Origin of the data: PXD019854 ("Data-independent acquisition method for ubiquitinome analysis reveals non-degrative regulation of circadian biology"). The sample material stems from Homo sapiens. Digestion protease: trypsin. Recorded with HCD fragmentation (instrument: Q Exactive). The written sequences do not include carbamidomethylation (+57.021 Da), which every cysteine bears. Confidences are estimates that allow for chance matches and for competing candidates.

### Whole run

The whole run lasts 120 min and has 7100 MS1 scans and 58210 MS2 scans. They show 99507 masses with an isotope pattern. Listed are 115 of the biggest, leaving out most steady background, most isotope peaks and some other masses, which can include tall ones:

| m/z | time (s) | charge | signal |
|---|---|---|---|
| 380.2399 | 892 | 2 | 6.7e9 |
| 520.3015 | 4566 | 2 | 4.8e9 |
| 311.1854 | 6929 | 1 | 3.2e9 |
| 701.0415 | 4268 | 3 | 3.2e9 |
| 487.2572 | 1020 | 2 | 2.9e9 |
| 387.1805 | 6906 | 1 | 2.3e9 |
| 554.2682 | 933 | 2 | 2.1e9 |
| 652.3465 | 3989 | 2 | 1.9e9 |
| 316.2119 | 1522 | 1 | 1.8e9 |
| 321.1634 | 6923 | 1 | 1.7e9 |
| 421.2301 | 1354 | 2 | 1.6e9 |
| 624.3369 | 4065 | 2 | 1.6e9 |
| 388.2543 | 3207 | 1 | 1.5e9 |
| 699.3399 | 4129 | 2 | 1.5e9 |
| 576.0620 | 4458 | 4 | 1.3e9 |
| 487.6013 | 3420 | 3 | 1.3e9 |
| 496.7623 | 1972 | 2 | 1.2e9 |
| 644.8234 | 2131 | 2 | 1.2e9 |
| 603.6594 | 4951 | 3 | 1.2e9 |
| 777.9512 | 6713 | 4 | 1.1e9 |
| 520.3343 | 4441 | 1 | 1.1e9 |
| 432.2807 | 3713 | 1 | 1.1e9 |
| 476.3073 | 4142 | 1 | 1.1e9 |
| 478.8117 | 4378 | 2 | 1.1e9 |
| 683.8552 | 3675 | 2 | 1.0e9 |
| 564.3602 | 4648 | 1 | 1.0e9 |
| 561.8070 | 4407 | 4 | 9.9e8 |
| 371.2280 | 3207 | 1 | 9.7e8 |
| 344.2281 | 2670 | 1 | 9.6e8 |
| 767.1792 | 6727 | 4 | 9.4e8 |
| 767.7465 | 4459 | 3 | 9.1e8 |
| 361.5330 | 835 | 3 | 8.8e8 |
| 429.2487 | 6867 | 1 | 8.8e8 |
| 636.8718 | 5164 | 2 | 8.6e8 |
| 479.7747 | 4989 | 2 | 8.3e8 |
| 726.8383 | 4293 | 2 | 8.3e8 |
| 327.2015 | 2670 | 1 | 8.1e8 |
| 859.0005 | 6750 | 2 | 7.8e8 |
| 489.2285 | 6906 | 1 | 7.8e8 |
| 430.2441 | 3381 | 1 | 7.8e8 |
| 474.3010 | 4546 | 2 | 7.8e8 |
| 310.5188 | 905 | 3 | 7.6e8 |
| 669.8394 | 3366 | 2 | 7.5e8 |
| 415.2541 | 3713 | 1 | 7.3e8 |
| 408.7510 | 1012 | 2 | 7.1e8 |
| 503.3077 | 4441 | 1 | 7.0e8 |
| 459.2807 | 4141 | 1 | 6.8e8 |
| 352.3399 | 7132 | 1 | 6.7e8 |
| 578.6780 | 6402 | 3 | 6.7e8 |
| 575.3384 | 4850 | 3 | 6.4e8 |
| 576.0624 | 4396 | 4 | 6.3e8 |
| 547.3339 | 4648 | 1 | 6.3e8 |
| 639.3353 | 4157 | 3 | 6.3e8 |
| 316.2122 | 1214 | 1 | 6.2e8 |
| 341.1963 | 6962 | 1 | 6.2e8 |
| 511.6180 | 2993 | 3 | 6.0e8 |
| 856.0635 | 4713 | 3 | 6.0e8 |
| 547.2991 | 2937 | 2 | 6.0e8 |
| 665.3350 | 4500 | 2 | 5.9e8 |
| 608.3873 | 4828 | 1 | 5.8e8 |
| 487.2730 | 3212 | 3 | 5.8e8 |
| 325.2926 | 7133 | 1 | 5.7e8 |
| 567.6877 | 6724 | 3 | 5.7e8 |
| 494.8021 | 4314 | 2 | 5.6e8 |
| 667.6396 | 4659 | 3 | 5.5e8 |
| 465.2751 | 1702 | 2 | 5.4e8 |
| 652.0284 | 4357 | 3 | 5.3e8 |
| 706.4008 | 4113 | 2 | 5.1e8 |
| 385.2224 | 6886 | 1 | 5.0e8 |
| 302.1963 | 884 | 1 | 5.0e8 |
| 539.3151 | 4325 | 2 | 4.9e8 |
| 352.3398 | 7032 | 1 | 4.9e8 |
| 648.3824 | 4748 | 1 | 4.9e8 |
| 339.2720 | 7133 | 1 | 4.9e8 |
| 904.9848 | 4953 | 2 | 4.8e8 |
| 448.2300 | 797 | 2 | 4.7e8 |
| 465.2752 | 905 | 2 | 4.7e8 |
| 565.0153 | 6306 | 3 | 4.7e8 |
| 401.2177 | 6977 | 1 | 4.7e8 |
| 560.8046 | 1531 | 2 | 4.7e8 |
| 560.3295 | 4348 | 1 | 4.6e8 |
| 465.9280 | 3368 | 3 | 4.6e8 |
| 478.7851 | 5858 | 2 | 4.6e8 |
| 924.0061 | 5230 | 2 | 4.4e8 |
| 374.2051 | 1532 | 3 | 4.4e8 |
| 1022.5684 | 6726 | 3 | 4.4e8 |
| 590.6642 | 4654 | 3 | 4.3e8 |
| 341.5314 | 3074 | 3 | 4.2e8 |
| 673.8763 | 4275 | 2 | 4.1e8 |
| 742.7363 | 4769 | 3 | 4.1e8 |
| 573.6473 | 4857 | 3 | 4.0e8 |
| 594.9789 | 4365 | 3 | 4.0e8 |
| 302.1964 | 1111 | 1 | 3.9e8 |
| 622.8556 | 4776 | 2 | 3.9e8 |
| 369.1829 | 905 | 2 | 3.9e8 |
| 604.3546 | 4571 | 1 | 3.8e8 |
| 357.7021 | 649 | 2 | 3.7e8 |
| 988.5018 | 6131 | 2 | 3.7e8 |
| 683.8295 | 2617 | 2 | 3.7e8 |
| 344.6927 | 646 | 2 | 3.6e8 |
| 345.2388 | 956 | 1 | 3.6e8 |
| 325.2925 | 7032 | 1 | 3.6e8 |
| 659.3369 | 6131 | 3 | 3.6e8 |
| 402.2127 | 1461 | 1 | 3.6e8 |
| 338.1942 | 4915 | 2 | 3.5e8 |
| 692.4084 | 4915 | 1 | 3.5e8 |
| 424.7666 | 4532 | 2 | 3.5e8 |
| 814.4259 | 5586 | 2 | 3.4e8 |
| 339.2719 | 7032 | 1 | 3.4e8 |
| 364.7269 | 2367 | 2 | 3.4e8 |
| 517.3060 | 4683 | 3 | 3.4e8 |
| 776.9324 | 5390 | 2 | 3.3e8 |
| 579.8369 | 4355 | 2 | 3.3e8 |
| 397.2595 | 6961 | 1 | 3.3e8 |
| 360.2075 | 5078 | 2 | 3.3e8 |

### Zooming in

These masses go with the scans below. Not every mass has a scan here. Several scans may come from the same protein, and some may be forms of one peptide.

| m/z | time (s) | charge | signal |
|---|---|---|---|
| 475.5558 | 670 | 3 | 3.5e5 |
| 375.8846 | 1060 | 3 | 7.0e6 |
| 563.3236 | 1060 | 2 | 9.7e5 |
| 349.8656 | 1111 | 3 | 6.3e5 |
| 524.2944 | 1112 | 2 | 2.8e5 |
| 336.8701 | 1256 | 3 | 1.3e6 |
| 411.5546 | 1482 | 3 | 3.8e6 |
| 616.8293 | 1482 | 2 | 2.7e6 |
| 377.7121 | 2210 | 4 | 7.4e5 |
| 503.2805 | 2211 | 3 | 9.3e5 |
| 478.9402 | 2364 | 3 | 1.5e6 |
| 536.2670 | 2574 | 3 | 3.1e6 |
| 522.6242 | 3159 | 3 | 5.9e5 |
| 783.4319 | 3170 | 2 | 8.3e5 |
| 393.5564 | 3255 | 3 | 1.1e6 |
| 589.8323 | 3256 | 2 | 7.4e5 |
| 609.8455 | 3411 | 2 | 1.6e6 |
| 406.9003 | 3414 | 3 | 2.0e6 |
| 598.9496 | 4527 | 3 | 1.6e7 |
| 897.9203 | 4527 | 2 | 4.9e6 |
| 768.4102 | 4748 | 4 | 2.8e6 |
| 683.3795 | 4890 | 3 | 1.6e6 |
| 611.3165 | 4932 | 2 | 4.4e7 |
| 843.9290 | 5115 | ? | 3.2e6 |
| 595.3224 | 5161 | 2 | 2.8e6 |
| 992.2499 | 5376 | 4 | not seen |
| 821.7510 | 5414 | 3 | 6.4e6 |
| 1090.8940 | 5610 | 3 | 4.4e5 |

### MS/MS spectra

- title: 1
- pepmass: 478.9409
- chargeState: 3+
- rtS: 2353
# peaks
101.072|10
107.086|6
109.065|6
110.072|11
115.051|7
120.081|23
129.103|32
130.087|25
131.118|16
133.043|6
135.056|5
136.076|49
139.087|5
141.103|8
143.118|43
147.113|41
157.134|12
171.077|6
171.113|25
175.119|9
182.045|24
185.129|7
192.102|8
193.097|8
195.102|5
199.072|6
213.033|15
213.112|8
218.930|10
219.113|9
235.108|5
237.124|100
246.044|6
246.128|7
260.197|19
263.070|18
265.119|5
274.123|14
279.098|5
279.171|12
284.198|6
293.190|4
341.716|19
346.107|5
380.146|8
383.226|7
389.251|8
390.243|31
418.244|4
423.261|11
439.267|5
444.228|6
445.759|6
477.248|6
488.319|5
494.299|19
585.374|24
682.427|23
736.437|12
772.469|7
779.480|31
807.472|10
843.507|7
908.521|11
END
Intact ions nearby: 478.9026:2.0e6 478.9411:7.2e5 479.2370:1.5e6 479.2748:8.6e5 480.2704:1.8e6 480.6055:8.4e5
Identified fragments: no assignments
Potential peptides: unassigned

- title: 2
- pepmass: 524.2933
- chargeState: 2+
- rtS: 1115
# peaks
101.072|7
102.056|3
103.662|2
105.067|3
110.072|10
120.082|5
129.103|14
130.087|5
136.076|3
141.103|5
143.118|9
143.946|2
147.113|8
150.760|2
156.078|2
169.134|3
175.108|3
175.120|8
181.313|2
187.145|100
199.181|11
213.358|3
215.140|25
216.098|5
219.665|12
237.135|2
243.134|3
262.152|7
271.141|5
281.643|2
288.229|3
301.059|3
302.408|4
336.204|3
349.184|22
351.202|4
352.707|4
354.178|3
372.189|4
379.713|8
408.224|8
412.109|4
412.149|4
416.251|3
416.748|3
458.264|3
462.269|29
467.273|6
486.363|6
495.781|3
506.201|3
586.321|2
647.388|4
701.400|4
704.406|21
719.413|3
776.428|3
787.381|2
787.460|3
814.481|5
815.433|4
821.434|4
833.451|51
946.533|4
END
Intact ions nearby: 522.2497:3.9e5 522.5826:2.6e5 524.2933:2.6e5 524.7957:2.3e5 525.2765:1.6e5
Identified fragments: 175.120 y1, 262.152 y2, 349.184 y3, 462.269 y4, 704.406 y5, 352.707 y5++, 833.451 y6, 946.533 y7, 215.140 b2, 586.321 b4, 815.433 y6-H2O, 408.224 y6-H2O++, 187.145 a2, 243.134 int(LE), 354.178 int(EK[+114.0429]-H2O), 372.189 int(EK[+114.0429]), 102.056 imm. E
Potential peptides: {"TLEK[+114.0429]ISSR": "99%"}

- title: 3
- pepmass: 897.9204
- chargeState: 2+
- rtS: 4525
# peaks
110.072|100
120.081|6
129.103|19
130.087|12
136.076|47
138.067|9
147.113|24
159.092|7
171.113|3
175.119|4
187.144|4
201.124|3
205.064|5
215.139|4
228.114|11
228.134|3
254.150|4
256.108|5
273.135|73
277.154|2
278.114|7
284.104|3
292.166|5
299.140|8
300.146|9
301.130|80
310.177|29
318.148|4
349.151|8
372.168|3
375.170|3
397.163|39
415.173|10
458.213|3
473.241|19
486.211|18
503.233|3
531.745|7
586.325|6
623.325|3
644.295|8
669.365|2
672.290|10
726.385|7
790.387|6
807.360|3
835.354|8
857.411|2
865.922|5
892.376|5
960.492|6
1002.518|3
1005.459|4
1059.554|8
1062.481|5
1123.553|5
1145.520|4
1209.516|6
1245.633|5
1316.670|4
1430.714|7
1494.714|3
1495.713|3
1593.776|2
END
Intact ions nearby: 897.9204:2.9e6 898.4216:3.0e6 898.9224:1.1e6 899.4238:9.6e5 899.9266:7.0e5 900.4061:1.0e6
Identified fragments: 147.113 y1, 310.177 y2, 473.241 y3, 586.325 y4, 790.387 y6, 960.492 y8, 1123.553 y9, 1494.714 y12, 301.130 b2, 415.173 b3, 486.211 b4, 672.290 b5, 835.354 b6, 892.376 b7, 1005.459 b8, 503.233 b8++, 1062.481 b9, 531.745 b9++, 1209.516 b10, 129.103 y1-H2O, 130.087 y1-NH3, 292.166 y2-H2O, 669.365 y5-CH4SO, 726.385 y6-CH4SO, 1059.554 y9-CH4SO, 1245.633 y10-CH4SO, 1316.670 y11-CH4SO, 1430.714 y12-CH4SO, 1593.776 y13-CH4SO, 397.163 b3-H2O, 1145.520 b10-CH4SO, 273.135 a2, 458.213 a4, 644.295 a5, 807.360 a6, 865.922 p-CH4SO++, 171.113 int(GL), 205.064 int(GM[+15.9949]), 228.134 int(GLG), 277.154 int(IY), 278.114 int(YN), 318.148 int(LGM[+15.9949]), 349.151 int(YNA), 372.168 int(NAW), 375.170 int(GLGM[+15.9949]), 110.072 imm. H, 136.076 imm. Y, 159.092 imm. W, 1495.713 y12 isotope
Potential peptides: {"HYNAWYGLGM[+15.9949]IYYK": "99%"}

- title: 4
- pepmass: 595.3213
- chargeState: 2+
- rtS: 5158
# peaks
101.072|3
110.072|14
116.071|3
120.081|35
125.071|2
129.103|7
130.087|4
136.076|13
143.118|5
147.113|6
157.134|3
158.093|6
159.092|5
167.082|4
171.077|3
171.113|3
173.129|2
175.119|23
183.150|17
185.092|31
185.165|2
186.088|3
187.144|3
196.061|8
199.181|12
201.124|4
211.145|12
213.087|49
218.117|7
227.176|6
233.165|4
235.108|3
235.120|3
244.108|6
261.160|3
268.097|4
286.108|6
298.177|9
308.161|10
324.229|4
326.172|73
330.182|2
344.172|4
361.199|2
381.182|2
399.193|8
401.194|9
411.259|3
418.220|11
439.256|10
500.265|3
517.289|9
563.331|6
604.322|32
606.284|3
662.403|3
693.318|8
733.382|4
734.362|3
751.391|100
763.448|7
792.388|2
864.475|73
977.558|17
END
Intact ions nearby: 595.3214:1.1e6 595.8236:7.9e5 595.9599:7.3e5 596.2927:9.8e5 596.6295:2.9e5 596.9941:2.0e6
Identified fragments: 175.119 y1, 361.199 y2, 418.220 y3, 517.289 y4, 604.322 y5, 751.391 y6, 864.475 y7, 977.558 y8, 213.087 b2, 326.172 b3, 439.256 b4, 158.093 y1-NH3, 344.172 y2-NH3, 401.194 y3-NH3, 500.265 y4-NH3, 733.382 y6-H2O, 734.362 y6-NH3, 308.161 b3-H2O, 185.092 a2, 298.177 a3, 411.259 a4, 183.150 int(PI-CO), 199.181 int(II-CO), 211.145 int(PI), 227.176 int(II), 233.165 int(IF-CO), 235.108 int(FS), 244.108 int(GW), 261.160 int(IF), 324.229 int(PII), 120.081 imm. F, 159.092 imm. W
Potential peptides: {"DPIIFSVGWR": "99%"}

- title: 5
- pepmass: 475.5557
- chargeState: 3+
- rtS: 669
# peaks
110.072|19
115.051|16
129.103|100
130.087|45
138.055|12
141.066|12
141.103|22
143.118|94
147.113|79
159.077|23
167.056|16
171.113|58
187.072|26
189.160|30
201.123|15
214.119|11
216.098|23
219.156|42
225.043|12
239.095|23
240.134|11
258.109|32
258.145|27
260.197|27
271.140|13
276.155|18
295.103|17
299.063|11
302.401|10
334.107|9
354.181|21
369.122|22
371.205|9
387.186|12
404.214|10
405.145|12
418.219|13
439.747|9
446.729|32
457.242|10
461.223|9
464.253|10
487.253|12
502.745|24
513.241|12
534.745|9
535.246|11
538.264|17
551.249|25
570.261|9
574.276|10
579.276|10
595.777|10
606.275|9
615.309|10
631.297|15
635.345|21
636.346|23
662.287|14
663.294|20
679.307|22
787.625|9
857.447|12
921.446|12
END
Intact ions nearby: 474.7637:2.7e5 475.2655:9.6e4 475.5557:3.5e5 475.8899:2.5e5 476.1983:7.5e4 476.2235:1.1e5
Identified fragments: 147.113 y1, 276.155 y2, 404.214 y3, 551.249 y4, 679.307 y5, 921.446 y6, 461.223 y6++, 534.745 y7++, 570.261 y8++, 663.294 y10++, 171.113 b2, 129.103 y1-H2O, 130.087 y1-NH3, 387.186 y3-NH3, 487.253 y4-CH4SO, 615.309 y5-CH4SO, 662.287 y5-NH3, 857.447 y6-CH4SO, 502.745 y7-CH4SO++, 538.264 y8-CH4SO++, 631.297 y10-CH4SO++, 143.118 a2, 258.145 a3, 258.109 int(ADA), 334.107 int(DAM[+15.9949]), 405.145 int(M[+15.9949]QE), 535.246 y7++ isotope
Potential peptides: {"VADAM[+15.9949]K[+114.0429]QM[+15.9949]QEK": "99%"}

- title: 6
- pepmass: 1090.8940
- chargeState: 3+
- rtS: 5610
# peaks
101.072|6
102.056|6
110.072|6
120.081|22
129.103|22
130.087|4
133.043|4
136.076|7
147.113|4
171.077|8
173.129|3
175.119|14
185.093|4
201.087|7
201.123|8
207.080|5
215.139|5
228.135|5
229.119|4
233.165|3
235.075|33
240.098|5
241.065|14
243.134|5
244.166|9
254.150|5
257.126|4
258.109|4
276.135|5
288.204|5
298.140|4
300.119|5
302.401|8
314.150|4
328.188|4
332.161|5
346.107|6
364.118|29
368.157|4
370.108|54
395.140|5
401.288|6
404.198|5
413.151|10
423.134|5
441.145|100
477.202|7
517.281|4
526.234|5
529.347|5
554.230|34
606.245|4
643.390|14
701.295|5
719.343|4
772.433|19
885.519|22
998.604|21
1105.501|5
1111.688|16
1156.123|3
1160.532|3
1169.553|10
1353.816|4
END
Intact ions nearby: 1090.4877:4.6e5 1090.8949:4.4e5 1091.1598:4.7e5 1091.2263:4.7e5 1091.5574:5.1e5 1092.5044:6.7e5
Identified fragments: 175.119 y1, 288.204 y2, 401.288 y3, 529.347 y4, 643.390 y5, 772.433 y6, 885.519 y7, 998.604 y8, 1111.688 y9, 1353.816 y10, 235.075 b2, 364.118 b3, 477.202 b4, 606.245 b5, 171.077 b2-CH4SO, 300.119 b3-CH4SO, 346.107 b3-H2O, 207.080 a2, 328.188 int(VDL), 101.072 imm. Q, 102.056 imm. E
Potential peptides: {"M[+15.9949]SELEQQVVDLEEENQK[+114.0429]LLLENQLLR": "99%"}

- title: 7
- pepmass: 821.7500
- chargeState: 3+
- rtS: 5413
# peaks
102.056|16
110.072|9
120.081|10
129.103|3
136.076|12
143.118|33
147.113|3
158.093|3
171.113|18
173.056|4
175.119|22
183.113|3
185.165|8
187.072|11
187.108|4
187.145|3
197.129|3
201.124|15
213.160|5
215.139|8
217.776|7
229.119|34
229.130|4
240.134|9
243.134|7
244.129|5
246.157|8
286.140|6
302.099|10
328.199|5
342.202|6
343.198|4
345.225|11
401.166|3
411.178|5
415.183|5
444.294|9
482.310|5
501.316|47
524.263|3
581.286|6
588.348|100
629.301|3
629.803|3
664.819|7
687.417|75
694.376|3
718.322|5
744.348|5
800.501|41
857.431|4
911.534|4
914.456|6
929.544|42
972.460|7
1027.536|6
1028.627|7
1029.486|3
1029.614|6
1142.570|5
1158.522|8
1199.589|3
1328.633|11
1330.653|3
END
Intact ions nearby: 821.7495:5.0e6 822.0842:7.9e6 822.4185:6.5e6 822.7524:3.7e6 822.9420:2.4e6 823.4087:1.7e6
Identified fragments: 175.119 y1, 246.157 y2, 345.225 y3, 444.294 y4, 501.316 y5, 588.348 y6, 687.417 y7, 800.501 y8, 929.544 y9, 171.113 b2, 718.322 b13++, 158.093 y1-NH3, 229.130 y2-NH3, 328.199 y3-NH3, 911.534 y9-H2O, 143.118 a2, 173.056 int(DG), 185.165 int(LV-CO), 187.072 int(GE), 187.108 int(VS), 201.124 int(LD-CO), 213.160 int(LV), 215.139 int(EL-CO), 229.119 int(LD), 243.134 int(EL), 244.129 int(VSG), 286.140 int(LDG), 302.099 int(DGE), 342.202 int(VEL), 343.198 int(VSGV), 401.166 int(DGEV), 415.183 int(LDGE), 102.056 imm. E, 110.072 imm. H, 120.081 imm. F, 136.076 imm. Y
Potential peptides: {"AVCGFH[+15.9949]LGYLDGEVELVSGVVAR": "60%"}

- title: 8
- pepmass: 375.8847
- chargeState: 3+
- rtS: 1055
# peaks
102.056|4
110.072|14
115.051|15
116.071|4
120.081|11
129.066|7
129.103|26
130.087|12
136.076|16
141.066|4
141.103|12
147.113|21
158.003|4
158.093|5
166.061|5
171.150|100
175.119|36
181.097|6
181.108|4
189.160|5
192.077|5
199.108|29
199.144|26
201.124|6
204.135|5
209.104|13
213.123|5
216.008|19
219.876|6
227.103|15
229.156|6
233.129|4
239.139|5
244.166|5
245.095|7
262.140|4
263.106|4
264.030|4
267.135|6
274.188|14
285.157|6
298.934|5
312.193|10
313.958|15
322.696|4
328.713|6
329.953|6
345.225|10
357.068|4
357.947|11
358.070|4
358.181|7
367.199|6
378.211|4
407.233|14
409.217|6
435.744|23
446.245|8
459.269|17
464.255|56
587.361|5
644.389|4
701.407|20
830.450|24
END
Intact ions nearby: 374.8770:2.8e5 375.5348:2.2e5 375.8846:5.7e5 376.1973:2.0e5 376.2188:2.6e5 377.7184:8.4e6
Identified fragments: 175.119 y1, 274.188 y2, 345.225 y3, 459.269 y4, 701.407 y5, 830.450 y6, 464.255 y7++, 199.144 b2, 158.093 y1-NH3, 407.233 b4-H2O, 171.150 a2, 199.108 int(PE-CO), 227.103 int(PE), 285.157 int(NAV), 102.056 imm. E
Potential peptides: {"VVPEK[+114.0429]NAVR": "99%"}

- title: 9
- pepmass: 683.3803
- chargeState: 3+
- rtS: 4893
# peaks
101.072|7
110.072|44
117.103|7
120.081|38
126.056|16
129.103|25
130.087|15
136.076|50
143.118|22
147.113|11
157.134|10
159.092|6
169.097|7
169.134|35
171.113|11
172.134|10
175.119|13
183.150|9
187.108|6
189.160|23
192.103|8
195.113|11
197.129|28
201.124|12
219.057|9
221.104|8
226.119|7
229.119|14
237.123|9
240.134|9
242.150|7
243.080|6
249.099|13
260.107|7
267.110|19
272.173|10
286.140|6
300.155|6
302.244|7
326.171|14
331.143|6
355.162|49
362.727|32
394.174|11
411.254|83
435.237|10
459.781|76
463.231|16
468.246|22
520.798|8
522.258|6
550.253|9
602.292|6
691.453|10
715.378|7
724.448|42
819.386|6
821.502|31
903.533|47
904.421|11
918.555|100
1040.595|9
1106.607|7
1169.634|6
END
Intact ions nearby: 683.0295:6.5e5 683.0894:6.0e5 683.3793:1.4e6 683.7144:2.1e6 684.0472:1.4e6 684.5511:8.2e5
Identified fragments: 175.119 y1, 272.173 y2, 724.448 y5, 362.727 y5++, 821.502 y6, 411.254 y6++, 918.555 y7, 459.781 y7++, 550.253 b5, 237.123 a2, 522.258 a5, 240.134 int(PAA), 286.140 int(DGL), 300.155 int(ADL), 355.162 int(PAAD), 468.246 int(PAADL), 136.076 imm. Y
Potential peptides: {"YTDGLPAADLIPPPLK[+114.0429]PR": "90%"}

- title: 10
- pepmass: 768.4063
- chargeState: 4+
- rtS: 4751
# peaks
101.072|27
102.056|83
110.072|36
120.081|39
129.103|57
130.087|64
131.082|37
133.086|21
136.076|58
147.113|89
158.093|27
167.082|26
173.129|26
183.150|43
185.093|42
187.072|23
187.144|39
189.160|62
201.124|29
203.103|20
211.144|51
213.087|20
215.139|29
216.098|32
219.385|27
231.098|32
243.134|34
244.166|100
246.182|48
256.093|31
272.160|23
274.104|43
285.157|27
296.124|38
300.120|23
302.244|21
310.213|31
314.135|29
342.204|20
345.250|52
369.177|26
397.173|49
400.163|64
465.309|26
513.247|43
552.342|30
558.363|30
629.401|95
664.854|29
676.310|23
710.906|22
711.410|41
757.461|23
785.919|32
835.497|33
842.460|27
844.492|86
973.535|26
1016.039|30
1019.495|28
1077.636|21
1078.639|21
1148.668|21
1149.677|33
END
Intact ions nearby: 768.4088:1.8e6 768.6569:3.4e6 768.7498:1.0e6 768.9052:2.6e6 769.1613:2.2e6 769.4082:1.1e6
Identified fragments: 147.113 y1, 246.182 y2, 345.250 y3, 173.129 y3++, 558.363 y5, 629.401 y6, 757.461 y7, 844.492 y8, 973.535 y9, 400.163 b3, 513.247 b4, 676.310 b5, 1019.495 b7, 664.854 b10++, 785.919 b12++, 842.460 b13++, 129.103 y1-H2O, 130.087 y1-NH3, 285.157 int(ANV), 296.124 int(PSE-H2O), 310.213 int(PLV), 314.135 int(PSE), 342.204 int(VLE), 552.342 int(PLVLE), 101.072 imm. Q, 102.056 imm. E, 110.072 imm. H, 120.081 imm. F, 136.076 imm. Y
Potential peptides: {"FDHIYTK[+114.0429]PLVLEIPSETESQANVVVK": "99%"}

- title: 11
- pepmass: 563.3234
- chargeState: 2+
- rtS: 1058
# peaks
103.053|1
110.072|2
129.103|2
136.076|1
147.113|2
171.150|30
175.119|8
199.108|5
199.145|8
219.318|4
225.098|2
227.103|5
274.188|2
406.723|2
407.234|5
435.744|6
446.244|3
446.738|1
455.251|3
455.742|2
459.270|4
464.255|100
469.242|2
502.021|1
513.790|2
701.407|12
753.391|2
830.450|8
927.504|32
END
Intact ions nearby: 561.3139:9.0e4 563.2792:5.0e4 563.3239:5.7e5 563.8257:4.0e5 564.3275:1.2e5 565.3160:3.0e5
Same neutral mass as scan 8, at another charge and at about the same time. Shared peaks include scan 8's b2, y1, y2, y4, y5, y6 and y7++.
Identified fragments: 175.119 y1, 274.188 y2, 459.270 y4, 701.407 y5, 830.450 y6, 927.504 y7, 464.255 y7++, 513.790 y8++, 199.145 b2, 406.723 y6-H2O++, 455.251 y7-H2O++, 455.742 y7-NH3++, 407.234 b4-H2O, 171.150 a2, 199.108 int(PE-CO), 227.103 int(PE), 469.242 int(PEK[+114.0429]), 753.391 int(PEK[+114.0429]NAV)
Potential peptides: {"VVPEK[+114.0429]NAVR": "99%"}

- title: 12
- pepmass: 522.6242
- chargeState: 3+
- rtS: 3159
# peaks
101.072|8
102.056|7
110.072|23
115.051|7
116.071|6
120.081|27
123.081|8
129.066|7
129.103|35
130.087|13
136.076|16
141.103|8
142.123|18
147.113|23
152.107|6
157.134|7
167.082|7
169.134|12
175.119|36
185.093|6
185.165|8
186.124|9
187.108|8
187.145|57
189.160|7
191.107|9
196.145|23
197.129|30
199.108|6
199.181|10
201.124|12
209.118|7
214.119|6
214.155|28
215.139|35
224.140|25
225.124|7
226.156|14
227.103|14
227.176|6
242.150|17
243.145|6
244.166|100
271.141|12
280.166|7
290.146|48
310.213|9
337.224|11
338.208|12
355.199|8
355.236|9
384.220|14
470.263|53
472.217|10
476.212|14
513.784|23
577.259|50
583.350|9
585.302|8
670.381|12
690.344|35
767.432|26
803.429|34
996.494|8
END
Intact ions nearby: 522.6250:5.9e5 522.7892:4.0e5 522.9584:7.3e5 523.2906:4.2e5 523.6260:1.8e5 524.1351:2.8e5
Identified fragments: 147.113 y1, 244.166 y2, 187.108 y3++, 470.263 y4, 583.350 y5, 670.381 y6, 767.432 y7, 384.220 y7++, 996.494 y9, 215.139 b2, 129.103 y1-H2O, 130.087 y1-NH3, 226.156 y2-H2O, 355.199 y3-H2O, 197.129 b2-H2O, 310.213 b3-H2O, 187.145 a2, 472.217 int(K[+114.0429]ND), 585.302 int(IK[+114.0429]ND), 102.056 imm. E
Potential peptides: {"ITIK[+114.0429]NDPSLPEPK": "99%"}
Looks chimeric with: QLLLTADDR, 2+, precursor 522.79. Ions: 175.119 y1, 242.150 b2, 290.146 y2, 355.236 b3, 476.212 y4, 577.259 y5, 690.344 y6, 803.429 y7

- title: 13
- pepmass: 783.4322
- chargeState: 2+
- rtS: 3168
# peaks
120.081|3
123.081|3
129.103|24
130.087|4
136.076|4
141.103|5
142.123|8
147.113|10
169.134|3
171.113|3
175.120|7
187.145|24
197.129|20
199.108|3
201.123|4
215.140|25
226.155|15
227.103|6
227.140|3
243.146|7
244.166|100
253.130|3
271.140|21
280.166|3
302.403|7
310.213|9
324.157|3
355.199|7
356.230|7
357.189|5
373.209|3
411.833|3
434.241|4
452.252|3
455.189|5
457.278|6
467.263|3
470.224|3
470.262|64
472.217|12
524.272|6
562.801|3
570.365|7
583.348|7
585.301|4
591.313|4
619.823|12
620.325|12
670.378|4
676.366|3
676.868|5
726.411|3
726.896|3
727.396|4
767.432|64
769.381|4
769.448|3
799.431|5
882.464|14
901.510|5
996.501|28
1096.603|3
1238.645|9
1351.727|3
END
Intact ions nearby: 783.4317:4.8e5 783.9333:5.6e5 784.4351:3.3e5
Same neutral mass as scan 12, at another charge and at about the same time. The peaks in common include scan 12's b2, y1, y2, y4, y5, y6, y7 and y9.
Identified fragments: 147.113 y1, 244.166 y2, 373.209 y3, 470.262 y4, 583.348 y5, 670.378 y6, 767.432 y7, 882.464 y8, 996.501 y9, 1238.645 y10, 619.823 y10++, 1351.727 y11, 676.366 y11++, 726.896 y12++, 215.140 b2, 570.365 b4, 799.431 b6, 1096.603 b9, 129.103 y1-H2O, 130.087 y1-NH3, 226.155 y2-H2O, 227.140 y2-NH3, 355.199 y3-H2O, 452.252 y4-H2O, 197.129 b2-H2O, 310.213 b3-H2O, 187.145 a2, 199.108 int(PE-CO), 201.123 int(SL), 227.103 int(PE), 324.157 int(PEP), 356.230 int(IK[+114.0429]), 357.189 int(K[+114.0429]N), 457.278 int(TIK[+114.0429]), 472.217 int(K[+114.0429]ND), 524.272 int(PSLPE), 585.301 int(IK[+114.0429]ND), 620.325 y10++ isotope, 676.868 y11++ isotope, 727.396 y12++ isotope
Potential peptides: {"ITIK[+114.0429]NDPSLPEPK": "99%"}

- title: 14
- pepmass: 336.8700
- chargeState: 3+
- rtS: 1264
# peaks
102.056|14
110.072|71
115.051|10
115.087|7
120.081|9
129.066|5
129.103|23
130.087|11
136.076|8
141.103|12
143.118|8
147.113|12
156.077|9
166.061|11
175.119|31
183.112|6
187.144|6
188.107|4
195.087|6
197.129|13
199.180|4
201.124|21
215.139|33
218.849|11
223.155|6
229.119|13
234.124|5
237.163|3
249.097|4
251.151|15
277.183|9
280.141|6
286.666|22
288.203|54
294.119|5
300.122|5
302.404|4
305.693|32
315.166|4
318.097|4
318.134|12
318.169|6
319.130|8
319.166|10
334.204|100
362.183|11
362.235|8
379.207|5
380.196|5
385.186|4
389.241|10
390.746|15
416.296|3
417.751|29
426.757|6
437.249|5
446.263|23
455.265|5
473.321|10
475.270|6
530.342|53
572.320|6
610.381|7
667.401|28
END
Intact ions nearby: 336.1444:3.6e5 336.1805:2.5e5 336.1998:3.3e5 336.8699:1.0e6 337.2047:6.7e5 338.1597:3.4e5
Identified fragments: 175.119 y1, 288.203 y2, 530.342 y3, 667.401 y4, 334.204 y4++, 390.746 y5++, 455.265 y6++, 229.119 b2, 446.263 y6-H2O++, 201.124 a2, 223.155 int(IH-CO), 251.151 int(IH), 362.183 int(EIH-H2O), 380.196 int(EIH), 102.056 imm. E, 110.072 imm. H
Potential peptides: {"VEIHK[+114.0429]LR": "99%"}

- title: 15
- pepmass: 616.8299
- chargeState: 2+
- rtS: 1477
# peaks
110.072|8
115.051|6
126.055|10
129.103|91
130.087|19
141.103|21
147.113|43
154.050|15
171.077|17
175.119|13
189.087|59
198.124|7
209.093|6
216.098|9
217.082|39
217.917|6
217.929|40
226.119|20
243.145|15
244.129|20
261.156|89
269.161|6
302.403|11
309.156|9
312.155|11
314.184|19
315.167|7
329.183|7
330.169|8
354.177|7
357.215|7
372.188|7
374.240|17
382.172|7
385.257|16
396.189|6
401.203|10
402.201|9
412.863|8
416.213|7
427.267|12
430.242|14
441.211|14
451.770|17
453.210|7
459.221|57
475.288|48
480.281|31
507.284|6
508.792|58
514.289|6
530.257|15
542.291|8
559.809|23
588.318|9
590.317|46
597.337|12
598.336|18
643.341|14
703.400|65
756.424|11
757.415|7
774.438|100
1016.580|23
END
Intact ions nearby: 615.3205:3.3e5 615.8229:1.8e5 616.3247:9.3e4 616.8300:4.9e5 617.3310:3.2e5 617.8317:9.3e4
Identified fragments: 147.113 y1, 261.156 y2, 374.240 y3, 475.288 y4, 590.317 y5, 703.400 y6, 774.438 y7, 1016.580 y8, 508.792 y8++, 217.082 b2, 459.221 b3, 530.257 b4, 643.341 b5, 129.103 y1-H2O, 130.087 y1-NH3, 243.145 y2-H2O, 244.129 y2-NH3, 357.215 y3-NH3, 756.424 y7-H2O, 757.415 y7-NH3, 441.211 b3-H2O, 189.087 a2, 312.155 int(LDT-H2O), 314.184 int(K[+114.0429]A), 329.183 int(TLN), 330.169 int(LDT), 354.177 int(EK[+114.0429]-H2O), 372.188 int(EK[+114.0429]), 401.203 int(ALDT), 427.267 int(K[+114.0429]AL), 542.291 int(K[+114.0429]ALD)
Potential peptides: {"SEK[+114.0429]ALDTLNK": "99%"}

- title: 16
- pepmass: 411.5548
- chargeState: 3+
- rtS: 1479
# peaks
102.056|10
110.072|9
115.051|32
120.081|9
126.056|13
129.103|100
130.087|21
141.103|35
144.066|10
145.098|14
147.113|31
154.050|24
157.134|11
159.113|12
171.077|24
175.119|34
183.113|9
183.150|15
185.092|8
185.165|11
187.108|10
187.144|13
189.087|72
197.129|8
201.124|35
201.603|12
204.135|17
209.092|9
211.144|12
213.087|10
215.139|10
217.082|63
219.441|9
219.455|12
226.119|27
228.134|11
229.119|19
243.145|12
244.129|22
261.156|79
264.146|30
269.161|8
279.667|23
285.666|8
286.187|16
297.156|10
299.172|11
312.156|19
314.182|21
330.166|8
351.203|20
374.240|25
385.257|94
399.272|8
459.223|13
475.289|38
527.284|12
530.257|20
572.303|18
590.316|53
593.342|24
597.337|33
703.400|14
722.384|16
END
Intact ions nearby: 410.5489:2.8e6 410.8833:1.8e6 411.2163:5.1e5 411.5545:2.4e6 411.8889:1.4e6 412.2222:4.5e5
Same neutral mass as scan 15, in a different charge state and at about the same time. Recurring here: scan 15's b3, b4, y1, y2, y3, y4, y5 and y6.
Identified fragments: 147.113 y1, 261.156 y2, 374.240 y3, 475.289 y4, 590.316 y5, 703.400 y6, 217.082 b2, 459.223 b3, 530.257 b4, 129.103 y1-H2O, 130.087 y1-NH3, 243.145 y2-H2O, 244.129 y2-NH3, 572.303 y5-H2O, 189.087 a2, 312.156 int(LDT-H2O), 330.166 int(LDT), 102.056 imm. E
Potential peptides: {"SEK[+114.0429]ALDTLNK": "99%"}

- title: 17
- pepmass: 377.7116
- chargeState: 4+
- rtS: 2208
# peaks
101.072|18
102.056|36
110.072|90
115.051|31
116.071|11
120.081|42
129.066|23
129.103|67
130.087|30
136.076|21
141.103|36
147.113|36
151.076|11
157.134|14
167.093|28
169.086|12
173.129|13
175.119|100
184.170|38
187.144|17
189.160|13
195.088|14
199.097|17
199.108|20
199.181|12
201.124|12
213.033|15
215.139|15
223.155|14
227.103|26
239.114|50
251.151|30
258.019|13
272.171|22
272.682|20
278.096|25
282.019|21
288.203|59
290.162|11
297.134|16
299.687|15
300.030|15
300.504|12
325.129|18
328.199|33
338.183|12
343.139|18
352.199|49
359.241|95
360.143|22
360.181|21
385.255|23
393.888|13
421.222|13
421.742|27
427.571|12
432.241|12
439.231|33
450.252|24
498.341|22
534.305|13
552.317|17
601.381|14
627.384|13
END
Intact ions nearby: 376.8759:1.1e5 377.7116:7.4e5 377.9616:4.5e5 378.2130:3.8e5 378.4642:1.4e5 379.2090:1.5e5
Identified fragments: 175.119 y1, 288.203 y2, 359.241 y3, 601.381 y4, 215.139 b2, 352.199 b3, 552.317 b5, 534.305 b5-H2O, 187.144 a2, 338.183 int(HLS), 439.231 int(THLS), 102.056 imm. E, 110.072 imm. H
Potential peptides: {"LTHLSPEEK[+114.0429]ALR": "99%"}

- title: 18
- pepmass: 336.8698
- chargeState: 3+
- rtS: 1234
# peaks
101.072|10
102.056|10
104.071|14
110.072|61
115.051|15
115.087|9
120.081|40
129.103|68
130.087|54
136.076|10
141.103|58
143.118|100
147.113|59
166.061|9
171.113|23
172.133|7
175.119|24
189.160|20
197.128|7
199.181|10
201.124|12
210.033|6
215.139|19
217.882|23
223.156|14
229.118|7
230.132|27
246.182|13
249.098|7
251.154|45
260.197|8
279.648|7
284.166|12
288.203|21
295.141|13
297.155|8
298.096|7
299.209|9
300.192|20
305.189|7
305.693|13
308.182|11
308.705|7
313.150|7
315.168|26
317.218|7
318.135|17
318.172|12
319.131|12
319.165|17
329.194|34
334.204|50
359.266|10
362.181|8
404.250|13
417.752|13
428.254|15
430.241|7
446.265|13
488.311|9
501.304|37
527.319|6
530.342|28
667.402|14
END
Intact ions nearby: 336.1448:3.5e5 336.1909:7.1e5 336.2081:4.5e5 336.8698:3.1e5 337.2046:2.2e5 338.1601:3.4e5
The same precursor as scan 14. The peaks in common include scan 14's b2, y1, y2, y3, y4 and y4++.
Identified fragments: 175.119 y1, 288.203 y2, 530.342 y3, 667.402 y4, 334.204 y4++, 229.118 b2, 446.265 y6-H2O++, 201.124 a2, 102.056 imm. E, 110.072 imm. H
Potential peptides: {"VEIHK[+114.0429]LR": "99%"}

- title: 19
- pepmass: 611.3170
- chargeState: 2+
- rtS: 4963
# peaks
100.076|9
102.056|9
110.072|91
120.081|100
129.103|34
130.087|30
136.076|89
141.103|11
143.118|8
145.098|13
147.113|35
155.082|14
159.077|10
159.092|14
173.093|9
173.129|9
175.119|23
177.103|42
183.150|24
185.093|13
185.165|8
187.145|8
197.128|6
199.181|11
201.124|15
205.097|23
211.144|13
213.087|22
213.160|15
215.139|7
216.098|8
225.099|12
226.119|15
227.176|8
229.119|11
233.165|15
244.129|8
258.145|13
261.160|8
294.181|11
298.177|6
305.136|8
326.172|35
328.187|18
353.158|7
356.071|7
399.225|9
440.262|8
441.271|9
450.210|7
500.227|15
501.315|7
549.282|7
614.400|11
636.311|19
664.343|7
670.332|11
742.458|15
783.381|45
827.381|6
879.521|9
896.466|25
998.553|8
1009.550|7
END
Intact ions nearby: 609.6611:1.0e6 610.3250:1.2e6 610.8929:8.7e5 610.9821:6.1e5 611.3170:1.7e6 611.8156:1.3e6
Against scan 4, this peptide measures about 31.99 Da heavier. Recurring here: scan 4's b2, b3 and y1. Moved by the same mass: that scan's y3 to 450.210, y4 to 549.282, y5 to 636.311, y6 to 783.381, y7 to 896.466.
Identified fragments: 175.119 y1, 450.210 y3, 549.282 y4, 636.311 y5, 783.381 y6, 896.466 y7, 1009.550 y8, 213.087 b2, 326.172 b3, 185.093 a2, 298.177 a3, 226.119 int(SVG-H2O), 244.129 int(SVG), 120.081 imm. F, 159.092 imm. W
Potential peptides: {"DPIIFSVGW[+31.9898]R": "90%"}

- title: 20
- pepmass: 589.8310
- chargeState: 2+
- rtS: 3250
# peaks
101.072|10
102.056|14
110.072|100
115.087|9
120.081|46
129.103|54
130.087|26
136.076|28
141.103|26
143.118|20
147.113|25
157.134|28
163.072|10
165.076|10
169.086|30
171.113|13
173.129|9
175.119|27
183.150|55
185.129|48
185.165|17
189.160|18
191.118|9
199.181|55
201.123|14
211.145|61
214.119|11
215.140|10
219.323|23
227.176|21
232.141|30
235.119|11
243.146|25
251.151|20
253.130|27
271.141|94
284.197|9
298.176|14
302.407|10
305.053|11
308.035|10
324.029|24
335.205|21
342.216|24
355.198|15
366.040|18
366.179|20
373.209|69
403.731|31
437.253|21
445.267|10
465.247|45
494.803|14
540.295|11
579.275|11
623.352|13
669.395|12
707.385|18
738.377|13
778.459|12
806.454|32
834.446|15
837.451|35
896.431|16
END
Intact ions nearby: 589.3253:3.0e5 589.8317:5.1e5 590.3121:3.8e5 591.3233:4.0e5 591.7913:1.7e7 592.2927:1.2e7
Identified fragments: 163.072 y2, 373.209 y4, 623.352 y6, 738.377 y7, 837.451 y8, 540.295 y9++, 342.216 b2, 669.395 b5, 335.205 b5++, 806.454 b6, 403.731 b6++, 355.198 y4-H2O, 778.459 a6, 298.176 int(PLS), 366.179 int(DLH), 465.247 int(VDLH), 110.072 imm. H
Potential peptides: {"VK[+114.0429]VDLHPLSG": "99%"}

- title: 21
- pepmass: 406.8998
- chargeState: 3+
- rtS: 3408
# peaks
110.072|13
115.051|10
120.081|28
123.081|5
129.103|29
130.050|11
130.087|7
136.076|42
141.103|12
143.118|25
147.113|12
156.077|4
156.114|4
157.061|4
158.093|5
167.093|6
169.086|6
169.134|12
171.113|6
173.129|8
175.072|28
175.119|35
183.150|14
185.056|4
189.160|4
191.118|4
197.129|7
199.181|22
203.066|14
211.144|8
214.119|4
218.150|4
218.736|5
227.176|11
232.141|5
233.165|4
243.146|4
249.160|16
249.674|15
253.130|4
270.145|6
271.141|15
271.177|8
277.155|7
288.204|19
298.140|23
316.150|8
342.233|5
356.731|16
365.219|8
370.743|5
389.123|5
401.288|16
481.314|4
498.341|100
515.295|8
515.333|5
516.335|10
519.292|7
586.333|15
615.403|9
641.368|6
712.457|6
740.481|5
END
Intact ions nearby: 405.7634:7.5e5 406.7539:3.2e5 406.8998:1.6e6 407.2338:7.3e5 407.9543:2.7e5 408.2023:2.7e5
Identified fragments: 175.119 y1, 288.204 y2, 401.288 y3, 498.341 y4, 249.674 y4++, 740.481 y5, 370.743 y5++, 203.066 b2, 316.150 b3, 158.093 y1-NH3, 271.177 y2-NH3, 481.314 y4-NH3, 185.056 b2-H2O, 298.140 b3-H2O, 175.072 a2, 183.150 int(PI-CO), 199.181 int(IL-CO), 211.144 int(PI), 227.176 int(IL), 249.160 int(LY-CO), 277.155 int(LY), 519.292 int(LYK[+114.0429]), 136.076 imm. Y
Potential peptides: {"DSLYK[+114.0429]PILR": "99%"}

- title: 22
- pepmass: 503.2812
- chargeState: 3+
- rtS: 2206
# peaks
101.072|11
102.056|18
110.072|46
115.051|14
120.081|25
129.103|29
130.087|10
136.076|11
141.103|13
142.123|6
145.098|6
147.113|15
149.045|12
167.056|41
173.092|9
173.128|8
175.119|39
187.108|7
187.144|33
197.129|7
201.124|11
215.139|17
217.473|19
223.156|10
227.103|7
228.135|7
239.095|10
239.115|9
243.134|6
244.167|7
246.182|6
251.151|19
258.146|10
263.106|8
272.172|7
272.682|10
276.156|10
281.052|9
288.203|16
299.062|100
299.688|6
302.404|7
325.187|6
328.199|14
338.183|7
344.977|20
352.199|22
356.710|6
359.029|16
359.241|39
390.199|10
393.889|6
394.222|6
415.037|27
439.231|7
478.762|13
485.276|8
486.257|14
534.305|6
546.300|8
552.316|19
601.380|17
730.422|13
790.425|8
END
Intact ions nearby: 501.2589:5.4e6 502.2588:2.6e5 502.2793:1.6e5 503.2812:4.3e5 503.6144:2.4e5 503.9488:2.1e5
Same neutral mass as scan 17, in a different charge state and at about the same time. The peaks in common include scan 17's b2, b3, b5, y1, y2, y3 and y4.
Identified fragments: 175.119 y1, 288.203 y2, 359.241 y3, 601.380 y4, 730.422 y5, 478.762 y7++, 215.139 b2, 352.199 b3, 552.316 b5, 325.187 b6++, 356.710 y5-H2O++, 197.129 b2-H2O, 534.305 b5-H2O, 187.144 a2, 338.183 int(HLS), 439.231 int(THLS), 102.056 imm. E, 110.072 imm. H
Potential peptides: {"LTHLSPEEK[+114.0429]ALR": "99%"}

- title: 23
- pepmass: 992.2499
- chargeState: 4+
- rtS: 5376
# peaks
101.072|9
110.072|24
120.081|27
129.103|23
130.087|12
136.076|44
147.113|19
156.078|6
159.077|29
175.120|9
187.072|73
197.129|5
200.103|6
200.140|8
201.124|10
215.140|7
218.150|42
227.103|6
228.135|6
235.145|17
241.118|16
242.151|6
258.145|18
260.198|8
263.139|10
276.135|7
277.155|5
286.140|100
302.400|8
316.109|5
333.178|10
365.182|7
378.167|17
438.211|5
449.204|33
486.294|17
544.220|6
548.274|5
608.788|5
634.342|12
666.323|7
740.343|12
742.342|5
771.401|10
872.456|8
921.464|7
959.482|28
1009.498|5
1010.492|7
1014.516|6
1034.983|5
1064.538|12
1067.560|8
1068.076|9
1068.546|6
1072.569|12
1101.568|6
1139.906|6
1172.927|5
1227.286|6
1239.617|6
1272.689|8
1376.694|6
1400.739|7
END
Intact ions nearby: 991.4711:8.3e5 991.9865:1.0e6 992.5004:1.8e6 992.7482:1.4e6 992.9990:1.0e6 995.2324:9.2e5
Identified fragments: 147.113 y1, 218.150 y2, 333.178 y3, 634.342 y6, 771.401 y7, 872.456 y8, 959.482 y9, 1072.569 y10, 1272.689 y12, 1400.739 y13, 1067.560 y20++, 1376.694 y25++, 1101.568 y31+++, 1139.906 y32+++, 1172.927 y33+++, 1227.286 y34+++, 187.072 b2, 286.140 b3, 449.204 b4, 548.274 b5, 129.103 y1-H2O, 130.087 y1-NH3, 200.140 y2-H2O, 201.124 y2-NH3, 1034.983 b20-H2O++, 159.077 a2, 258.145 a3, 197.129 int(TI-H2O), 215.140 int(TI), 228.135 int(VQ), 235.145 int(VY-CO), 263.139 int(VY), 276.135 int(FQ), 378.167 int(YVD), 101.072 imm. Q, 110.072 imm. H, 120.081 imm. F, 136.076 imm. Y
Potential peptides: {"DAVYVDLGGSHVFQDEVGPTHELVQSLISTHSTIDAK via the M+1 peak": "90%"}

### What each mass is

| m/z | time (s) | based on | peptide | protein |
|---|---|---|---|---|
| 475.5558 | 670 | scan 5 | VADAM[+15.9949]K[+114.0429]QM[+15.9949]QEK | VAT1 |
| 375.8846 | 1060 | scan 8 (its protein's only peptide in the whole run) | VVPEK[+114.0429]NAVR | AMBRA1 (rests on one peptide) |
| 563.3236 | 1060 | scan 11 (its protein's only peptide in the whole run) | VVPEK[+114.0429]NAVR | AMBRA1 (rests on one peptide) |
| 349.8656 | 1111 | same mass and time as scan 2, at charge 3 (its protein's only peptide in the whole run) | TLEK[+114.0429]ISSR | IFT57 (rests on one peptide) |
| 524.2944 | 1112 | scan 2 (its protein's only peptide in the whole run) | TLEK[+114.0429]ISSR | IFT57 (rests on one peptide) |
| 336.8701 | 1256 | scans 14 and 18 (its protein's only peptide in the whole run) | VEIHK[+114.0429]LR | TAX1BP3 (rests on one peptide) |
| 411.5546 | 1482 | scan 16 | SEK[+114.0429]ALDTLNK | CDC27 |
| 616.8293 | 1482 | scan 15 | SEK[+114.0429]ALDTLNK | CDC27 |
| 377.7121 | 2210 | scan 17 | LTHLSPEEK[+114.0429]ALR | XBP1 (or a close relative) |
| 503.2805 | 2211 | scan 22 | LTHLSPEEK[+114.0429]ALR | XBP1 (or a close relative) |
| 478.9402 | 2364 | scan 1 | unlabelled | - |
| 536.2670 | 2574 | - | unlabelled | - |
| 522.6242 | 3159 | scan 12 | ITIK[+114.0429]NDPSLPEPK | NARS1 |
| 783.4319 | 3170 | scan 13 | ITIK[+114.0429]NDPSLPEPK | NARS1 |
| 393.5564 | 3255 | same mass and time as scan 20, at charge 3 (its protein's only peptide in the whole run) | VK[+114.0429]VDLHPLSG | SPRYD3 (rests on one peptide) |
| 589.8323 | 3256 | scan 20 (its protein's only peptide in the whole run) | VK[+114.0429]VDLHPLSG | SPRYD3 (rests on one peptide) |
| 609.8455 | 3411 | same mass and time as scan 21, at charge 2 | DSLYK[+114.0429]PILR | BMS1 |
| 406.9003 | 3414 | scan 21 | DSLYK[+114.0429]PILR | BMS1 |
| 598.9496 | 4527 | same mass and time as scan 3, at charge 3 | HYNAWYGLGM[+15.9949]IYYK | CDC27 |
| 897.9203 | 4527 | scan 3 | HYNAWYGLGM[+15.9949]IYYK | CDC27 |
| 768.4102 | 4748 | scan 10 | FDHIYTK[+114.0429]PLVLEIPSETESQANVVVK | XBP1 |
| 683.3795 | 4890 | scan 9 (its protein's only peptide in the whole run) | YTDGLPAADLIPPPLK[+114.0429]PR | IL17RA (rests on one peptide) |
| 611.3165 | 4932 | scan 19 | DPIIFSVGW[+31.9898]R | BMS1 |
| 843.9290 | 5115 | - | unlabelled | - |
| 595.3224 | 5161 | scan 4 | DPIIFSVGWR | BMS1 |
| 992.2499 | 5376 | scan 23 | DAVYVDLGGSHVFQDEVGPTHELVQSLISTHSTIDAK via the M+1 peak | BMS1 |
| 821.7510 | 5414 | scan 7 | AVCGFH[+15.9949]LGYLDGEVELVSGVVAR (uncertain) | VAT1, if the peptide is right |
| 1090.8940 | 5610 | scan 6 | M[+15.9949]SELEQQVVDLEEENQK[+114.0429]LLLENQLLR | XBP1 (or a close relative) |

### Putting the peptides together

- Scans 3, 15 and 16: 2 peptides of Cell division cycle protein 27 homolog (CDC27, P30260). These scans cover residues 634-647 and 685-694 of its 824 residues.
- Scans 4, 19, 21 and 23: 3 peptides of Ribosome biogenesis protein BMS1 homolog (BMS1, Q14692). These scans cover residues 350-386, 940-949 and 1148-1156 of its 1282 residues.
- Scans 6, 10, 17 and 22: 3 peptides of Isoform 2 of X-box-binding protein 1 (XBP1, P17861-2). These scans cover residues 64-75, 95-120 and 256-281 of its 376 residues. 2 of the peptides could also come from a close relative.